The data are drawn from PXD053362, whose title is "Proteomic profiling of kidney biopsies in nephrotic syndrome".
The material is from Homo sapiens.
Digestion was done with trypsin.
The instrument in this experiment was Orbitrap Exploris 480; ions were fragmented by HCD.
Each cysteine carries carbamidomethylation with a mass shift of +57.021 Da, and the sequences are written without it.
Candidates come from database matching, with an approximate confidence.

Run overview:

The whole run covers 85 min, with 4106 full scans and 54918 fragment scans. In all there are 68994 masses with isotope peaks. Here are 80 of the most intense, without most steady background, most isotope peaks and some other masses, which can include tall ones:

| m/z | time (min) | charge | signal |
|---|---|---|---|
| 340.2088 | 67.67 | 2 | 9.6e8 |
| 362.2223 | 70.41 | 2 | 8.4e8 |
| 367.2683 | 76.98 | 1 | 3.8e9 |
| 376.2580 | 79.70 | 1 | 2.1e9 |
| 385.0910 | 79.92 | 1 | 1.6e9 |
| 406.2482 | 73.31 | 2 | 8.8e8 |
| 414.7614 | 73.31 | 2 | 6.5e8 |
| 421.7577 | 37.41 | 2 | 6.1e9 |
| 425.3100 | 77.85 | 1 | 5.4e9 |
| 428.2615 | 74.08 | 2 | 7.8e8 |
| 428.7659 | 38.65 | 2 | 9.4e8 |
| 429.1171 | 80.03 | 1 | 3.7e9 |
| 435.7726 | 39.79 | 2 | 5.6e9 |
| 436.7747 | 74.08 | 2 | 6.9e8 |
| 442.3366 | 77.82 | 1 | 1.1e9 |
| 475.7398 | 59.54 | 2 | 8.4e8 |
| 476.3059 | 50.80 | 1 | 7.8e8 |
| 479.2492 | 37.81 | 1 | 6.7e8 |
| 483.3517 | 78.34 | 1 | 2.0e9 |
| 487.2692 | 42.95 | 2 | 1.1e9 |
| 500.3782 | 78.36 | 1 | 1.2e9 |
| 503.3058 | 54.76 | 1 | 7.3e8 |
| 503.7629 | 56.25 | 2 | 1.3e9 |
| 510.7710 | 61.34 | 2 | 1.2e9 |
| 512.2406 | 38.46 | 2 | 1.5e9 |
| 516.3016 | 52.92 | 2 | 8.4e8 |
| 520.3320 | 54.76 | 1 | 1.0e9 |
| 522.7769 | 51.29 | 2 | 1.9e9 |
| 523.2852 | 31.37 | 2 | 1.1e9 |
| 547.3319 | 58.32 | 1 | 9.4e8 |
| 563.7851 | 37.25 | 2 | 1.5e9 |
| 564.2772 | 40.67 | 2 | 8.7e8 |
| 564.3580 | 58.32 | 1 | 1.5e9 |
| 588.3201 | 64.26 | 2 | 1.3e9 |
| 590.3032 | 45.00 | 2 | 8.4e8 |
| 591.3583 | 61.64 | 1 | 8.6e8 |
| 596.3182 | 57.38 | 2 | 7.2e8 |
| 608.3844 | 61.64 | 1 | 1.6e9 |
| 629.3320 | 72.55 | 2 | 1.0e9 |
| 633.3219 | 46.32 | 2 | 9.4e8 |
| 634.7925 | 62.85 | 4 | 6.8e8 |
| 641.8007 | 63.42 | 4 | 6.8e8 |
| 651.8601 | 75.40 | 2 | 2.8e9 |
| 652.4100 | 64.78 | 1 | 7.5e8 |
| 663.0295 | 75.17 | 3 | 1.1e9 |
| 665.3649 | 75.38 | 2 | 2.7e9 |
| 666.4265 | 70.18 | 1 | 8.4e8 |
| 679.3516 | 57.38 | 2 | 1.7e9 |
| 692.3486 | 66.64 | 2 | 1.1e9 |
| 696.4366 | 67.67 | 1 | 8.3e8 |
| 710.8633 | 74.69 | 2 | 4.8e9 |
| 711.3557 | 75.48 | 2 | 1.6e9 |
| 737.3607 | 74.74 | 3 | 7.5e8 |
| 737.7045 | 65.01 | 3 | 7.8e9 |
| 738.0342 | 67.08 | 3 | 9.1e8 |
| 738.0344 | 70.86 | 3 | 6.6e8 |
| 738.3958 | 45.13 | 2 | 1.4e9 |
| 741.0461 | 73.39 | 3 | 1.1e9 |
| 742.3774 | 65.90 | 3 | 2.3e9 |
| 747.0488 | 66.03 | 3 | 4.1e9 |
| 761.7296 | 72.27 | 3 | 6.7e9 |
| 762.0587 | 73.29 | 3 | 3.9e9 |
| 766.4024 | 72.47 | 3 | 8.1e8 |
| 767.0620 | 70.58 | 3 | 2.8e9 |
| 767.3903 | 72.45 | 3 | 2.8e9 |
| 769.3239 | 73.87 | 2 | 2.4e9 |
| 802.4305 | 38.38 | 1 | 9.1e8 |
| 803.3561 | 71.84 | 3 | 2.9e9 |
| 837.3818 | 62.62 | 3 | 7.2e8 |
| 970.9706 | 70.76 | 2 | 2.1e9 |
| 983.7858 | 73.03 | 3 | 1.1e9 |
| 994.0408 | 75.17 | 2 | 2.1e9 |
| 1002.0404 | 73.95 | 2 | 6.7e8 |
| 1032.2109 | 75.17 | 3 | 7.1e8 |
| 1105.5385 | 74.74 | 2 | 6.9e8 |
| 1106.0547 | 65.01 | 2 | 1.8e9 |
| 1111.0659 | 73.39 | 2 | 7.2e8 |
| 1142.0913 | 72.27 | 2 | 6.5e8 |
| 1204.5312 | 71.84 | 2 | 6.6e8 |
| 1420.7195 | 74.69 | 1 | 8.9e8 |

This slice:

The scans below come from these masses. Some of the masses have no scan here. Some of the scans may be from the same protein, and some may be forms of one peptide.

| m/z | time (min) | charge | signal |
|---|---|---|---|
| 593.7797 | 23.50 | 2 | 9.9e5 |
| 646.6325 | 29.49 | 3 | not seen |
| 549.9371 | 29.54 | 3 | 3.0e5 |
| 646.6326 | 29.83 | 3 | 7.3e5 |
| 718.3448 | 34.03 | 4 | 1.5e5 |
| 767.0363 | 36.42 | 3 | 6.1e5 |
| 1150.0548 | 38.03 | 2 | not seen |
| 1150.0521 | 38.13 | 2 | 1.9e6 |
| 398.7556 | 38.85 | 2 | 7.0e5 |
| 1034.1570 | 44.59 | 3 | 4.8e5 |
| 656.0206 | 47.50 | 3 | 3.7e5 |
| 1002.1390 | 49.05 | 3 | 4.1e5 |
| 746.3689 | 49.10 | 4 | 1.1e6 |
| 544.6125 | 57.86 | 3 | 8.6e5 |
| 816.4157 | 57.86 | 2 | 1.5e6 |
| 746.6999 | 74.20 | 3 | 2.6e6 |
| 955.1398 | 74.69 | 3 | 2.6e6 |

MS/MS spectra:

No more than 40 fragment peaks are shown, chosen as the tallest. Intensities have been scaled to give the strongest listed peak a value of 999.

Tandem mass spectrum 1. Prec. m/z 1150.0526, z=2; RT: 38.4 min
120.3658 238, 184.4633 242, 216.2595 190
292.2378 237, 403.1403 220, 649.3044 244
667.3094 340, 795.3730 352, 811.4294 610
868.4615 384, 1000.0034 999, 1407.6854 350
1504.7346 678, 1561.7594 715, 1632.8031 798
Likeliest peptide: GEGGPP(+15.99)GVAGPP(+15.99)GGSGPAGP(+15.99)P(+15.99)GPQGVK
How sure: very low
Alternative assignments: GEGGPP(+15.99)GVAGPP(+15.99)GGSGPAGPP(+15.99)GP(+15.99)QGVK (very low)
The peaks do not settle the modification site.
Fragment assignments, assuming the first: 649.3044 = b(8)-H2O; 667.3094 = b(8); 795.3730 = b(10); 811.4294 = y(8); 868.4615 = y(9); 1000.0034 = y(23)(2+); 1407.6854 = y(16); 1504.7346 = y(17); 1561.7594 = y(18); 1632.8031 = y(19)

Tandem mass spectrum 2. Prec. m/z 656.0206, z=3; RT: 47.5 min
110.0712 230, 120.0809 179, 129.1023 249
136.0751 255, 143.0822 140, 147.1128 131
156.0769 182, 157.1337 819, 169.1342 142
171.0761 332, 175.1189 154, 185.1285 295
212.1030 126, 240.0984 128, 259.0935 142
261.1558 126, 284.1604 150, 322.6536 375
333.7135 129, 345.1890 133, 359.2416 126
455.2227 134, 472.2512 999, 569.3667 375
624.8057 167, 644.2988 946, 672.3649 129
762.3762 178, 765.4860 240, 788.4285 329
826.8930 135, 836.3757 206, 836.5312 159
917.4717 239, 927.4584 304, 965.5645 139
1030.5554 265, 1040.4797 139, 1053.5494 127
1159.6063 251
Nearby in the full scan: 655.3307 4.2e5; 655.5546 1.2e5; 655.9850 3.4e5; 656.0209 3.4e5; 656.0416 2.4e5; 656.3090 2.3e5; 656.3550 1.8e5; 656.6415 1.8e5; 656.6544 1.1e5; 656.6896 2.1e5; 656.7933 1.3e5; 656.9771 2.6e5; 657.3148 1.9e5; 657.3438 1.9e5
Likeliest peptide: EK(+14.02)LIAPVAEEEATVPNNK
How sure: low
Alternative assignments: E(+14.02)KLIAPVAEEEATVPNNK (low)
The peaks do not settle the modification site.
Fragment assignments, assuming the first: 129.1023 = y(1)-H2O; 147.1128 = y(1); 261.1558 = y(2); 333.7135 = b(6)(2+); 455.2227 = y(4)-NH3; 472.2512 = y(4); 569.3667 = b(5); 672.3649 = y(6); 765.4860 = b(7); 836.5312 = b(8); 965.5645 = b(9)

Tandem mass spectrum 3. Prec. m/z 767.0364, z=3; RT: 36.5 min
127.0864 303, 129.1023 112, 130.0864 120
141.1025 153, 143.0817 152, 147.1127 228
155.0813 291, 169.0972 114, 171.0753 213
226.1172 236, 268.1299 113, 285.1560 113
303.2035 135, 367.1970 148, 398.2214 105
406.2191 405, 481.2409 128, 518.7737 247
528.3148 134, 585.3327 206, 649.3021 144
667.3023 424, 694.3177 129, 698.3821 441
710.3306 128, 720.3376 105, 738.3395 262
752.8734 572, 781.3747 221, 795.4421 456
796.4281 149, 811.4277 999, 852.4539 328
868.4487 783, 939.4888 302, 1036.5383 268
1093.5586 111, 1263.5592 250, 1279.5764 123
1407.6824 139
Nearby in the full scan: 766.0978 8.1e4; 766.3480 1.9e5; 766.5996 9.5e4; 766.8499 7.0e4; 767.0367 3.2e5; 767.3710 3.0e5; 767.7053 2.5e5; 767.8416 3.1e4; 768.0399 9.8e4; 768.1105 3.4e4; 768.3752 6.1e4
Likeliest peptide: GEGGPP(+15.99)GVAGPP(+15.99)GGSGPAGP(+15.99)P(+15.99)GPQGVK
How sure: moderate
Fragment assignments: 127.0864 = internal GP-CO; 129.1023 = y(1)-H2O; 130.0864 = y(1)-NH3; 141.1025 = internal PA-CO; 143.0817 = internal P(+15.99)G-CO; 147.1127 = y(1); 155.0813 = internal GP; 169.0972 = internal PA; 171.0753 = internal P(+15.99)G; 226.1172 = internal PQ; 268.1299 = internal GPP(+15.99); 285.1560 = internal QGV; 303.2035 = y(3); 367.1970 = internal PP(+15.99)GV; 406.2191 = y(8)(2+); 518.7737 = y(11)(2+); 528.3148 = y(5); 585.3327 = y(6); 667.3023 = b(8); 698.3821 = y(7); 720.3376 = b(9)-H2O; 738.3395 = b(9); 752.8734 = y(17)(2+); 781.3747 = y(18)(2+); 811.4277 = y(8); 868.4487 = y(9); 939.4888 = y(10); 1036.5383 = y(11); 1093.5586 = y(12); 1263.5592 = b(16); 1407.6824 = y(16)

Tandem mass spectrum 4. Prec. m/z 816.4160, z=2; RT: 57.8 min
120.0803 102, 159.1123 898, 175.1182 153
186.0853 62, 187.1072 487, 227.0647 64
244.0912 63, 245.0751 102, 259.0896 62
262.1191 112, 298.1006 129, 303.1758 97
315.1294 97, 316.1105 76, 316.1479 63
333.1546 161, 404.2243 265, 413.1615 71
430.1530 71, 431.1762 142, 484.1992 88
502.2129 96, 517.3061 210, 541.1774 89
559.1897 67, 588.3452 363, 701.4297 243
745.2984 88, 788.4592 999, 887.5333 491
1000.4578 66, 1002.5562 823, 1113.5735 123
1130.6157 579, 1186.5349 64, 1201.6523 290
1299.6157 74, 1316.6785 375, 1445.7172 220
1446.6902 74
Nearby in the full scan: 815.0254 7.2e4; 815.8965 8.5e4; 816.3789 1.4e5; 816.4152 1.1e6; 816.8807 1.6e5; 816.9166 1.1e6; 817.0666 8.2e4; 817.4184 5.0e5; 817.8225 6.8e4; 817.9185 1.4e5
Likeliest peptide: SVEDAQDVSLALTQR
How sure: very high
Fragment assignments: 159.1123 = a(2); 175.1182 = y(1); 187.1072 = b(2); 227.0647 = internal ED-H2O; 244.0912 = internal QD; 245.0751 = internal ED; 298.1006 = internal EDA-H2O; 303.1758 = y(2); 315.1294 = internal DAQ; 316.1105 = internal EDA; 316.1479 = b(3); 404.2243 = y(3); 413.1615 = b(4)-H2O; 430.1530 = internal DAQD; 431.1762 = b(4); 484.1992 = b(5)-H2O; 502.2129 = b(5); 517.3061 = y(4); 588.3452 = y(5); 701.4297 = y(6); 745.2984 = b(7); 788.4592 = y(7); 887.5333 = y(8); 1002.5562 = y(9); 1130.6157 = y(10); 1201.6523 = y(11); 1316.6785 = y(12); 1445.7172 = y(13)

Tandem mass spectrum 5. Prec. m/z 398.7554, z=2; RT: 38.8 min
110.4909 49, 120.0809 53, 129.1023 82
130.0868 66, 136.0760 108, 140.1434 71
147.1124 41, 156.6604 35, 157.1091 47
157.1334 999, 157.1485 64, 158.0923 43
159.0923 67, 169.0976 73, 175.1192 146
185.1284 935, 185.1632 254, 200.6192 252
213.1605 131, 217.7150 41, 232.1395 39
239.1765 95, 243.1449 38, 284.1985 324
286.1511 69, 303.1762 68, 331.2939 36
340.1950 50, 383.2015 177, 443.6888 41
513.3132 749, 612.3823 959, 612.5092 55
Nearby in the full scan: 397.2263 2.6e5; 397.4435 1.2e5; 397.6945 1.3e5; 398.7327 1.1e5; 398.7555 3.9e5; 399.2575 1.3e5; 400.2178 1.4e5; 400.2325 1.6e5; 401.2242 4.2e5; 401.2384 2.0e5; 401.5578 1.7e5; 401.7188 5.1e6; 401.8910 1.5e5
Likeliest peptide: ALVLPAGR
How sure: very high
Fragment assignments: 157.1091 = y(1)-H2O; 157.1334 = a(2); 158.0923 = y(1)-NH3; 169.0976 = internal PA; 175.1192 = y(1); 185.1284 = b(2); 185.1632 = internal LV-CO; 200.6192 = y(4)(2+); 213.1605 = internal LV; 232.1395 = y(2); 284.1985 = b(3); 286.1511 = y(3)-NH3; 303.1762 = y(3); 383.2015 = y(4)-NH3; 513.3132 = y(5); 612.3823 = y(6)

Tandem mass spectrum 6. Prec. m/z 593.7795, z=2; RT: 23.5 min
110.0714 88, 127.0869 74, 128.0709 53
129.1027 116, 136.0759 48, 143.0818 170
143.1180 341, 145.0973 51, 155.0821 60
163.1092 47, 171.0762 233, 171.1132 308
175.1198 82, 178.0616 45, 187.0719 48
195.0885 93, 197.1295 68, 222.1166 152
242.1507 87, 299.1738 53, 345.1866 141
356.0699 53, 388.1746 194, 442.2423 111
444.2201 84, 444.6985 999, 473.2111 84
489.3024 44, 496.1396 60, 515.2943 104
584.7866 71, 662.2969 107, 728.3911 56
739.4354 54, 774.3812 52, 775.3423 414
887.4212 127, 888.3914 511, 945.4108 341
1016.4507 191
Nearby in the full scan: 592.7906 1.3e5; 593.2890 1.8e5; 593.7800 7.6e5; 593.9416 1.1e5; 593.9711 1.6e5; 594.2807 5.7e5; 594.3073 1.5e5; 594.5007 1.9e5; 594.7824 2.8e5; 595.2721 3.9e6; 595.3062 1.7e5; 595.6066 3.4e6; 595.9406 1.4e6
Likeliest peptide: GLAGP(+15.99)P(+15.99)GM(+15.99)P(+15.99)GP(+15.99)R
How sure: moderate
Fragment assignments: 143.0818 = internal GP(+15.99)-CO; 143.1180 = a(2); 171.0762 = internal GP(+15.99); 171.1132 = b(2); 175.1198 = y(1); 242.1507 = b(3); 299.1738 = b(4); 345.1866 = y(3); 388.1746 = y(7)(2+); 444.6985 = y(8)(2+); 473.2111 = y(9)(2+); 662.2969 = y(6); 775.3423 = y(7); 888.3914 = y(8); 945.4108 = y(9); 1016.4507 = y(10)

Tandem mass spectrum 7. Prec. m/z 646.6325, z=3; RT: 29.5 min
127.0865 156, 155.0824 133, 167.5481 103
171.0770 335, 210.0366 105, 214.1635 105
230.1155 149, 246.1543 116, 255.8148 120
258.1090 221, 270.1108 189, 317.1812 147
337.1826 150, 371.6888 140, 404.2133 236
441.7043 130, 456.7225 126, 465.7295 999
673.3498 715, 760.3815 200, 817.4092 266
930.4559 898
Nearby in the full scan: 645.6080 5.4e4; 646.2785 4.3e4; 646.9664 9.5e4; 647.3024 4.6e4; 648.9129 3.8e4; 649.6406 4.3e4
Likeliest peptide: DGPP(+15.99)GPAGNTGAP(+15.99)GSP(+15.99)GVSGP(+15.99)K
How sure: very low
Fragment assignments: 127.0865 = internal GP-CO; 155.0824 = internal GP; 171.0770 = internal P(+15.99)G; 230.1155 = internal TGA; 258.1090 = internal P(+15.99)GS; 270.1108 = b(3); 317.1812 = y(3); 337.1826 = y(7)(2+); 371.6888 = y(8)-H2O(2+); 404.2133 = y(4); 456.7225 = y(10)-H2O(2+); 465.7295 = y(10)(2+); 673.3498 = y(7); 760.3815 = y(8); 817.4092 = y(9); 930.4559 = y(10)

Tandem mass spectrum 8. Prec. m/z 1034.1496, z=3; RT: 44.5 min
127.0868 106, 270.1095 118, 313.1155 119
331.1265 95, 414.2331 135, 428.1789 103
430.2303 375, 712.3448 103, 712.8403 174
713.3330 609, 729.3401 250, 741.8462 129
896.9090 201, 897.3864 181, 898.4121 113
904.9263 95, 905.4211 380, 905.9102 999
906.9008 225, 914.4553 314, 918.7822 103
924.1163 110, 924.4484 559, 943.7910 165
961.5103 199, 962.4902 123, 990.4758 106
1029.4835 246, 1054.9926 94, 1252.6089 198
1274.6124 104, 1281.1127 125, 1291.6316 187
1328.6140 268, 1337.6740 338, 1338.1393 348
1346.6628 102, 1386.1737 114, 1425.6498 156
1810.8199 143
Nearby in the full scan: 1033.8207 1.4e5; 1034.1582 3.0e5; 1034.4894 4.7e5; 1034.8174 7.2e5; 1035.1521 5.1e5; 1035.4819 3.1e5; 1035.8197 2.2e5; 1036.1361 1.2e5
Likeliest peptide: GDTGPP(+15.99)GPQGLQGLP(+15.99)GTGGPP(+15.99)GENGKP(+15.99)GEP(+15.99)GP(+15.99)K
How sure: very low
Fragment assignments: 313.1155 = b(4)-H2O; 331.1265 = b(4); 428.1789 = b(5); 430.2303 = y(4); 712.8403 = y(14)(2+); 729.3401 = y(7); 896.9090 = y(19)-NH3(2+); 905.4211 = y(19)(2+); 914.4553 = y(9); 990.4758 = y(21)(2+); 1274.6124 = b(14)-NH3; 1291.6316 = b(14); 1328.6140 = y(28)-NH3(2+)

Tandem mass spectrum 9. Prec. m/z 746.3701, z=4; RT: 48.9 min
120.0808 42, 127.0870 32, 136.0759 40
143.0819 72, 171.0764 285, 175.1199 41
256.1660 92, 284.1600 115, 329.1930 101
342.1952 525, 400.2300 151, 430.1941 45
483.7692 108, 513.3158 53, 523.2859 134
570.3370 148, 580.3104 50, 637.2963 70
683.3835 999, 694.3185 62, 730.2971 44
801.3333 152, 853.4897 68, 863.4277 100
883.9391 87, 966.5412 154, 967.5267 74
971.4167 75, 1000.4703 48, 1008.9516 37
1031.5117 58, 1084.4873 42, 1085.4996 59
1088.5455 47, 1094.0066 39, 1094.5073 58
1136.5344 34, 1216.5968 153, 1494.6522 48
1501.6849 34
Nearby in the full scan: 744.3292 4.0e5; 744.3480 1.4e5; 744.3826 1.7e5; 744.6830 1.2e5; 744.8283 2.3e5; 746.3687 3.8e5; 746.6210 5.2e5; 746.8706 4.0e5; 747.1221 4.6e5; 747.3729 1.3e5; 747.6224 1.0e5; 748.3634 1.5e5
Likeliest peptide: no reliable match

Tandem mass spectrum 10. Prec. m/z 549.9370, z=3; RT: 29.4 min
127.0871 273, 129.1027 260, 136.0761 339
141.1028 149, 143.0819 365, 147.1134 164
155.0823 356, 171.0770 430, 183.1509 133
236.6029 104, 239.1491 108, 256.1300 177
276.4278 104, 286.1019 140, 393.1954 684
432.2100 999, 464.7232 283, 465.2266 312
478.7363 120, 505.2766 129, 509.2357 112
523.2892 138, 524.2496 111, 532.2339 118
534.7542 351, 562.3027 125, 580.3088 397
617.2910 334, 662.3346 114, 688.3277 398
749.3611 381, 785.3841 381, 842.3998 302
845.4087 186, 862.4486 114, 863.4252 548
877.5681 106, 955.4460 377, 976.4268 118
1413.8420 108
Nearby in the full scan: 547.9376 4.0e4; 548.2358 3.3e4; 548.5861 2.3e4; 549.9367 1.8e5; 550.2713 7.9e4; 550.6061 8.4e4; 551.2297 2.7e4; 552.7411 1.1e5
Likeliest peptide: GPTGPIGP(+15.99)P(+15.99)GPAGQP(+15.99)GDK
How sure: moderate
Fragment assignments: 127.0871 = a(2); 129.1027 = y(1)-H2O; 143.0819 = internal GP(+15.99)-CO; 147.1134 = y(1); 155.0823 = b(2); 171.0770 = internal GP(+15.99); 256.1300 = b(3); 286.1019 = internal P(+15.99)GD; 393.1954 = y(8)(2+); 432.2100 = y(4); 505.2766 = b(6)-H2O; 509.2357 = internal P(+15.99)P(+15.99)GPAG; 523.2892 = b(6); 524.2496 = internal P(+15.99)GPAGQ; 534.7542 = y(11)(2+); 562.3027 = b(7)-H2O; 580.3088 = b(7); 617.2910 = y(6); 688.3277 = y(7); 785.3841 = y(8); 842.3998 = y(9); 845.4087 = b(10)-H2O; 863.4252 = b(10); 955.4460 = y(10)

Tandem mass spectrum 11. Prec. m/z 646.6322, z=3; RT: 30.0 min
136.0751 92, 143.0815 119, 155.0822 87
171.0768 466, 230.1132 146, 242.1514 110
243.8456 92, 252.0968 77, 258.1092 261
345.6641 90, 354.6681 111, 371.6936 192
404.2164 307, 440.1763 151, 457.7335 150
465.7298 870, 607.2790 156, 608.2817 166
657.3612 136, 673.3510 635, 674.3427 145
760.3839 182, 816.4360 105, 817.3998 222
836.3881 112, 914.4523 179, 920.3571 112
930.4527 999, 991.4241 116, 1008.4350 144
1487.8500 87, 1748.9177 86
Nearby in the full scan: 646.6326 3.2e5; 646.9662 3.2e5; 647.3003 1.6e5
Likeliest peptide: DGPP(+15.99)GPAGNTGAP(+15.99)GSP(+15.99)GVSGP(+15.99)K
How sure: low
Fragment assignments: 143.0815 = internal P(+15.99)G-CO; 155.0822 = internal GP; 171.0768 = internal P(+15.99)G; 230.1132 = internal TGA; 242.1514 = y(2)-H2O; 252.0968 = b(3)-H2O; 258.1092 = internal P(+15.99)GS; 371.6936 = y(8)-H2O(2+); 404.2164 = y(4); 440.1763 = b(5); 465.7298 = y(10)(2+); 673.3510 = y(7); 760.3839 = y(8); 817.3998 = y(9); 930.4527 = y(10); 1008.4350 = b(12)

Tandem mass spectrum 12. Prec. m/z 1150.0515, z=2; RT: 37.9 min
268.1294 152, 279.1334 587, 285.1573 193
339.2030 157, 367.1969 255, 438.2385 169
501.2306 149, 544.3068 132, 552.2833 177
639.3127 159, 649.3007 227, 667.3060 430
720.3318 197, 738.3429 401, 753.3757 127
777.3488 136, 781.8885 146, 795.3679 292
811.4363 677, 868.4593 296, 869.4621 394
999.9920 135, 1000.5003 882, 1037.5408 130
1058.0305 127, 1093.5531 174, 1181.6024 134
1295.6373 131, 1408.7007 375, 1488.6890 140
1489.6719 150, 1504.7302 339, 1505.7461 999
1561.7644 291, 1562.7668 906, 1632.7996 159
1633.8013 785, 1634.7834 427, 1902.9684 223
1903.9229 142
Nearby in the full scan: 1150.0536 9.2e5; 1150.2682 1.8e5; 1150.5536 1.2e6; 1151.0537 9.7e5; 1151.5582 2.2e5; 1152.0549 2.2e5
Likeliest peptide: GEGGPP(+15.99)GVAGPP(+15.99)GGSGPAGPP(+15.99)GP(+15.99)QGVK
How sure: very low
Fragment assignments: 268.1294 = internal GPP(+15.99); 285.1573 = internal QGV; 367.1969 = internal PP(+15.99)GV; 438.2385 = internal PP(+15.99)GVA; 544.3068 = y(5); 639.3127 = y(15)-NH3(2+); 649.3007 = b(8)-H2O; 667.3060 = b(8); 720.3318 = b(9)-H2O; 738.3429 = b(9); 777.3488 = b(10)-H2O; 795.3679 = b(10); 811.4363 = y(8); 868.4593 = y(9); 999.9920 = y(23)(2+); 1093.5531 = y(12); 1488.6890 = b(19); 1504.7302 = y(17); 1561.7644 = y(18); 1632.7996 = y(19)

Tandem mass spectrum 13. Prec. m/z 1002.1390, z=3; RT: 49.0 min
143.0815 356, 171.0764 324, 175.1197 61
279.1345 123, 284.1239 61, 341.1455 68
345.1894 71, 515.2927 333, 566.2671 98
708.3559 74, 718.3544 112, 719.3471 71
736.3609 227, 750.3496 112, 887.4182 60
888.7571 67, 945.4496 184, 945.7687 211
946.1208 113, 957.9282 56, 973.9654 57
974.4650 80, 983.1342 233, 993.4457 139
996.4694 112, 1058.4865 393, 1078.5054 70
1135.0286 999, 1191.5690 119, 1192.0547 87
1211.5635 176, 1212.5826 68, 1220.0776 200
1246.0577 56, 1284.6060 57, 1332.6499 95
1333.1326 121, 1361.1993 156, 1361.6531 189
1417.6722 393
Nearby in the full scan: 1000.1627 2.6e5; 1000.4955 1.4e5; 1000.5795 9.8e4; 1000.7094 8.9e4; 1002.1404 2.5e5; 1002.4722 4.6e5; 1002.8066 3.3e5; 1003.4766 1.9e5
Likeliest peptide: GP(+15.99)P(+15.99)GPQGLP(+15.99)GLAGTAGEP(+15.99)GRDGNP(+15.99)GSDGLP(+15.99)GR
How sure: low
Fragment assignments: 143.0815 = a(2); 171.0764 = b(2); 175.1197 = y(1); 284.1239 = b(3); 341.1455 = b(4); 345.1894 = y(3); 515.2927 = y(5); 566.2671 = b(6); 718.3544 = b(8)-H2O; 719.3471 = b(8)-NH3; 736.3609 = b(8); 750.3496 = y(15)(2+); 887.4182 = y(9); 945.4496 = y(30)(3+); 957.9282 = y(20)(2+); 973.9654 = b(21)(2+); 974.4650 = b(21)(2+) isotope; 983.1342 = y(31)(3+); 993.4457 = y(21)(2+); 996.4694 = precursor-NH3(3+); 1058.4865 = y(11); 1078.5054 = y(23)(2+); 1135.0286 = y(24)(2+); 1191.5690 = y(25)(2+); 1211.5635 = y(26)-NH3(2+); 1220.0776 = y(26)(2+); 1332.6499 = y(28)(2+); 1417.6722 = y(30)(2+)

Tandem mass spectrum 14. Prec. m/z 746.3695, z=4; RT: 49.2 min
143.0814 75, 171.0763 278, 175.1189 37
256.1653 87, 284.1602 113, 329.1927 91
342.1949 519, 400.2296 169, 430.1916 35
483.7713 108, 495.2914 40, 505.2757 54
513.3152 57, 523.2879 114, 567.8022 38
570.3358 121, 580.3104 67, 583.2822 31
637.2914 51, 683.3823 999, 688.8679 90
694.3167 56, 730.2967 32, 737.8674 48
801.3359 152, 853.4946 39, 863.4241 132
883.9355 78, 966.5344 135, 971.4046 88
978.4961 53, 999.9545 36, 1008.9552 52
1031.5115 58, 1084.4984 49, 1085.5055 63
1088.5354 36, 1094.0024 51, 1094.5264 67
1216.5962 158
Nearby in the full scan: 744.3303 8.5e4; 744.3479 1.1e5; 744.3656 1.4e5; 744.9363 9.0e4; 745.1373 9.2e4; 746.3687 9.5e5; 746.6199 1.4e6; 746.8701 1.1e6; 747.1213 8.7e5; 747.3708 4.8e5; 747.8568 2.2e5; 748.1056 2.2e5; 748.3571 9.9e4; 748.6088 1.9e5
Likeliest peptide: not identified

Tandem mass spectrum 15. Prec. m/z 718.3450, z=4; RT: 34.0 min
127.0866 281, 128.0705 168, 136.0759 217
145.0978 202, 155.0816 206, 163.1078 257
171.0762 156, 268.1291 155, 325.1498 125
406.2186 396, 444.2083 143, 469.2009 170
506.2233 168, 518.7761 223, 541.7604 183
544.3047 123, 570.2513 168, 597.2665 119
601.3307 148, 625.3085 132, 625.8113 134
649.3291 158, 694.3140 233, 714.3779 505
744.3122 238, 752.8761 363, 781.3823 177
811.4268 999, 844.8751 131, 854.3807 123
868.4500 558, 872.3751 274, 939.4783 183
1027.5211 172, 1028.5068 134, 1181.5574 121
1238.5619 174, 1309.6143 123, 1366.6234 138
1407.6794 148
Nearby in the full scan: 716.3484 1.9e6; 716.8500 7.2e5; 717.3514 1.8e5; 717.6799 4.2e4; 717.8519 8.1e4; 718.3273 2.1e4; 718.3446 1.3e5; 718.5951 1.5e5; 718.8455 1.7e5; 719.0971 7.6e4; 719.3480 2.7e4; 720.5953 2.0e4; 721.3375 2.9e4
Likeliest peptide: GAP(+15.99)GEKGEGGP(+15.99)P(+15.99)GVAGPP(+15.99)GGSGPAGPP(+15.99)GP(+15.99)QGVK
How sure: very low
Fragment assignments: 127.0866 = internal GP-CO; 155.0816 = internal GP; 171.0762 = internal P(+15.99)G; 268.1291 = internal GPP(+15.99); 325.1498 = internal GPP(+15.99)G; 406.2186 = y(8)(2+); 444.2083 = internal EKGE; 469.2009 = internal P(+15.99)GP(+15.99)QG; 518.7761 = y(11)(2+); 544.3047 = y(5); 570.2513 = b(13)(2+); 601.3307 = y(6); 714.3779 = y(7); 752.8761 = y(17)(2+); 781.3823 = y(18)(2+); 811.4268 = y(8); 868.4500 = y(9); 939.4783 = y(10); 1238.5619 = b(14); 1309.6143 = b(15); 1366.6234 = b(16); 1407.6794 = y(16)

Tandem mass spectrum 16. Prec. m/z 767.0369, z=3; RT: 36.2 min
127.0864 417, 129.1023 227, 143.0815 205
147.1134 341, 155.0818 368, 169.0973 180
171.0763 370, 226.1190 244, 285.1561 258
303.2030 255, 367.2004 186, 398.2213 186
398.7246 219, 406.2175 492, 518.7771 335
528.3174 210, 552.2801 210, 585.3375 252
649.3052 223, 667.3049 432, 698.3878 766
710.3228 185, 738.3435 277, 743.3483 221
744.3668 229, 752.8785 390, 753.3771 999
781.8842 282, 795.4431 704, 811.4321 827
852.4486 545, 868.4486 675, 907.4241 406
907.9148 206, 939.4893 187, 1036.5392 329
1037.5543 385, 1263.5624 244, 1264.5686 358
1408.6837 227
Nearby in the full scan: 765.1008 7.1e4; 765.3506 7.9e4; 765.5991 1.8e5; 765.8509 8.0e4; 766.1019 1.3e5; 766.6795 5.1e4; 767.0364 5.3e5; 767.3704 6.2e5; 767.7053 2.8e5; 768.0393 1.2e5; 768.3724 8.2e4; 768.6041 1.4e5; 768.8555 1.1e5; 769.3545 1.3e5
Likeliest peptide: GEGGPP(+15.99)GVAGPP(+15.99)GGSGPAGP(+15.99)P(+15.99)GPQGVK
How sure: very low
Fragment assignments: 127.0864 = internal GP-CO; 129.1023 = y(1)-H2O; 143.0815 = internal P(+15.99)G-CO; 147.1134 = y(1); 155.0818 = internal GP; 169.0973 = internal PA; 171.0763 = internal P(+15.99)G; 226.1190 = internal PQ; 285.1561 = internal QGV; 303.2030 = y(3); 367.2004 = internal PP(+15.99)GV; 406.2175 = y(8)(2+); 518.7771 = y(11)(2+); 528.3174 = y(5); 552.2801 = internal P(+15.99)GPQGV; 585.3375 = y(6); 667.3049 = b(8); 698.3878 = y(7); 738.3435 = b(9); 744.3668 = y(17)-NH3(2+); 752.8785 = y(17)(2+); 811.4321 = y(8); 868.4486 = y(9); 939.4893 = y(10); 1036.5392 = y(11); 1263.5624 = b(16); 1264.5686 = b(16) isotope

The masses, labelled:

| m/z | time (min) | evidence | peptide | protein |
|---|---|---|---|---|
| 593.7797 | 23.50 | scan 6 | GLAGP(+15.99)P(+15.99)GM(+15.99)P(+15.99)GP(+15.99)R (uncertain) | COL3A1, if the peptide is right |
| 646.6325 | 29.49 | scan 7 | DGPP(+15.99)GPAGNTGAP(+15.99)GSP(+15.99)GVSGP(+15.99)K (only a guess) | COL3A1, if the peptide is right |
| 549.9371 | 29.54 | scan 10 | GPTGPIGP(+15.99)P(+15.99)GPAGQP(+15.99)GDK (uncertain) | COL3A1, if the peptide is right |
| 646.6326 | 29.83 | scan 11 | DGPP(+15.99)GPAGNTGAP(+15.99)GSP(+15.99)GVSGP(+15.99)K (only a guess) | COL3A1, if the peptide is right |
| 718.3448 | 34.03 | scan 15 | GAP(+15.99)GEKGEGGP(+15.99)P(+15.99)GVAGPP(+15.99)GGSGPAGPP(+15.99)GP(+15.99)QGVK (only a guess) | COL3A1, if the peptide is right |
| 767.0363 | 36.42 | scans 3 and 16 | GEGGPP(+15.99)GVAGPP(+15.99)GGSGPAGP(+15.99)P(+15.99)GPQGVK (uncertain) | COL3A1, if the peptide is right |
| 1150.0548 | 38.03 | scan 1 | GEGGPP(+15.99)GVAGPP(+15.99)GGSGPAGP(+15.99)P(+15.99)GPQGVK (only a guess) | COL3A1, if the peptide is right |
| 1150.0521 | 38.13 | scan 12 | GEGGPP(+15.99)GVAGPP(+15.99)GGSGPAGPP(+15.99)GP(+15.99)QGVK (only a guess) | COL3A1, if the peptide is right |
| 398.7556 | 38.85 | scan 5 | ALVLPAGR | COL6A3 |
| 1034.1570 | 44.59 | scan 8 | GDTGPP(+15.99)GPQGLQGLP(+15.99)GTGGPP(+15.99)GENGKP(+15.99)GEP(+15.99)GP(+15.99)K (only a guess) | COL3A1, if the peptide is right |
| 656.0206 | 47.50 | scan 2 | EK(+14.02)LIAPVAEEEATVPNNK (site uncertain) | LDHB |
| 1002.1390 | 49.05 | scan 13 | GP(+15.99)P(+15.99)GPQGLP(+15.99)GLAGTAGEP(+15.99)GRDGNP(+15.99)GSDGLP(+15.99)GR (only a guess) | COL3A1, if the peptide is right |
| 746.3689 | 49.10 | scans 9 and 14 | not assigned | - |
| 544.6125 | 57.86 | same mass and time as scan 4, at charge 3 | SVEDAQDVSLALTQR | COL6A3 |
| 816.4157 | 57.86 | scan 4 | SVEDAQDVSLALTQR | COL6A3 |
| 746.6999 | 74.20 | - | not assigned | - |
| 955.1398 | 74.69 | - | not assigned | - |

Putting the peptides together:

- Scans 4 and 5: 2 peptides of Collagen alpha-3(VI) chain (COL6A3, P12111). These scans cover residues 1755-1769 and 2565-2572 of its 3177 residues.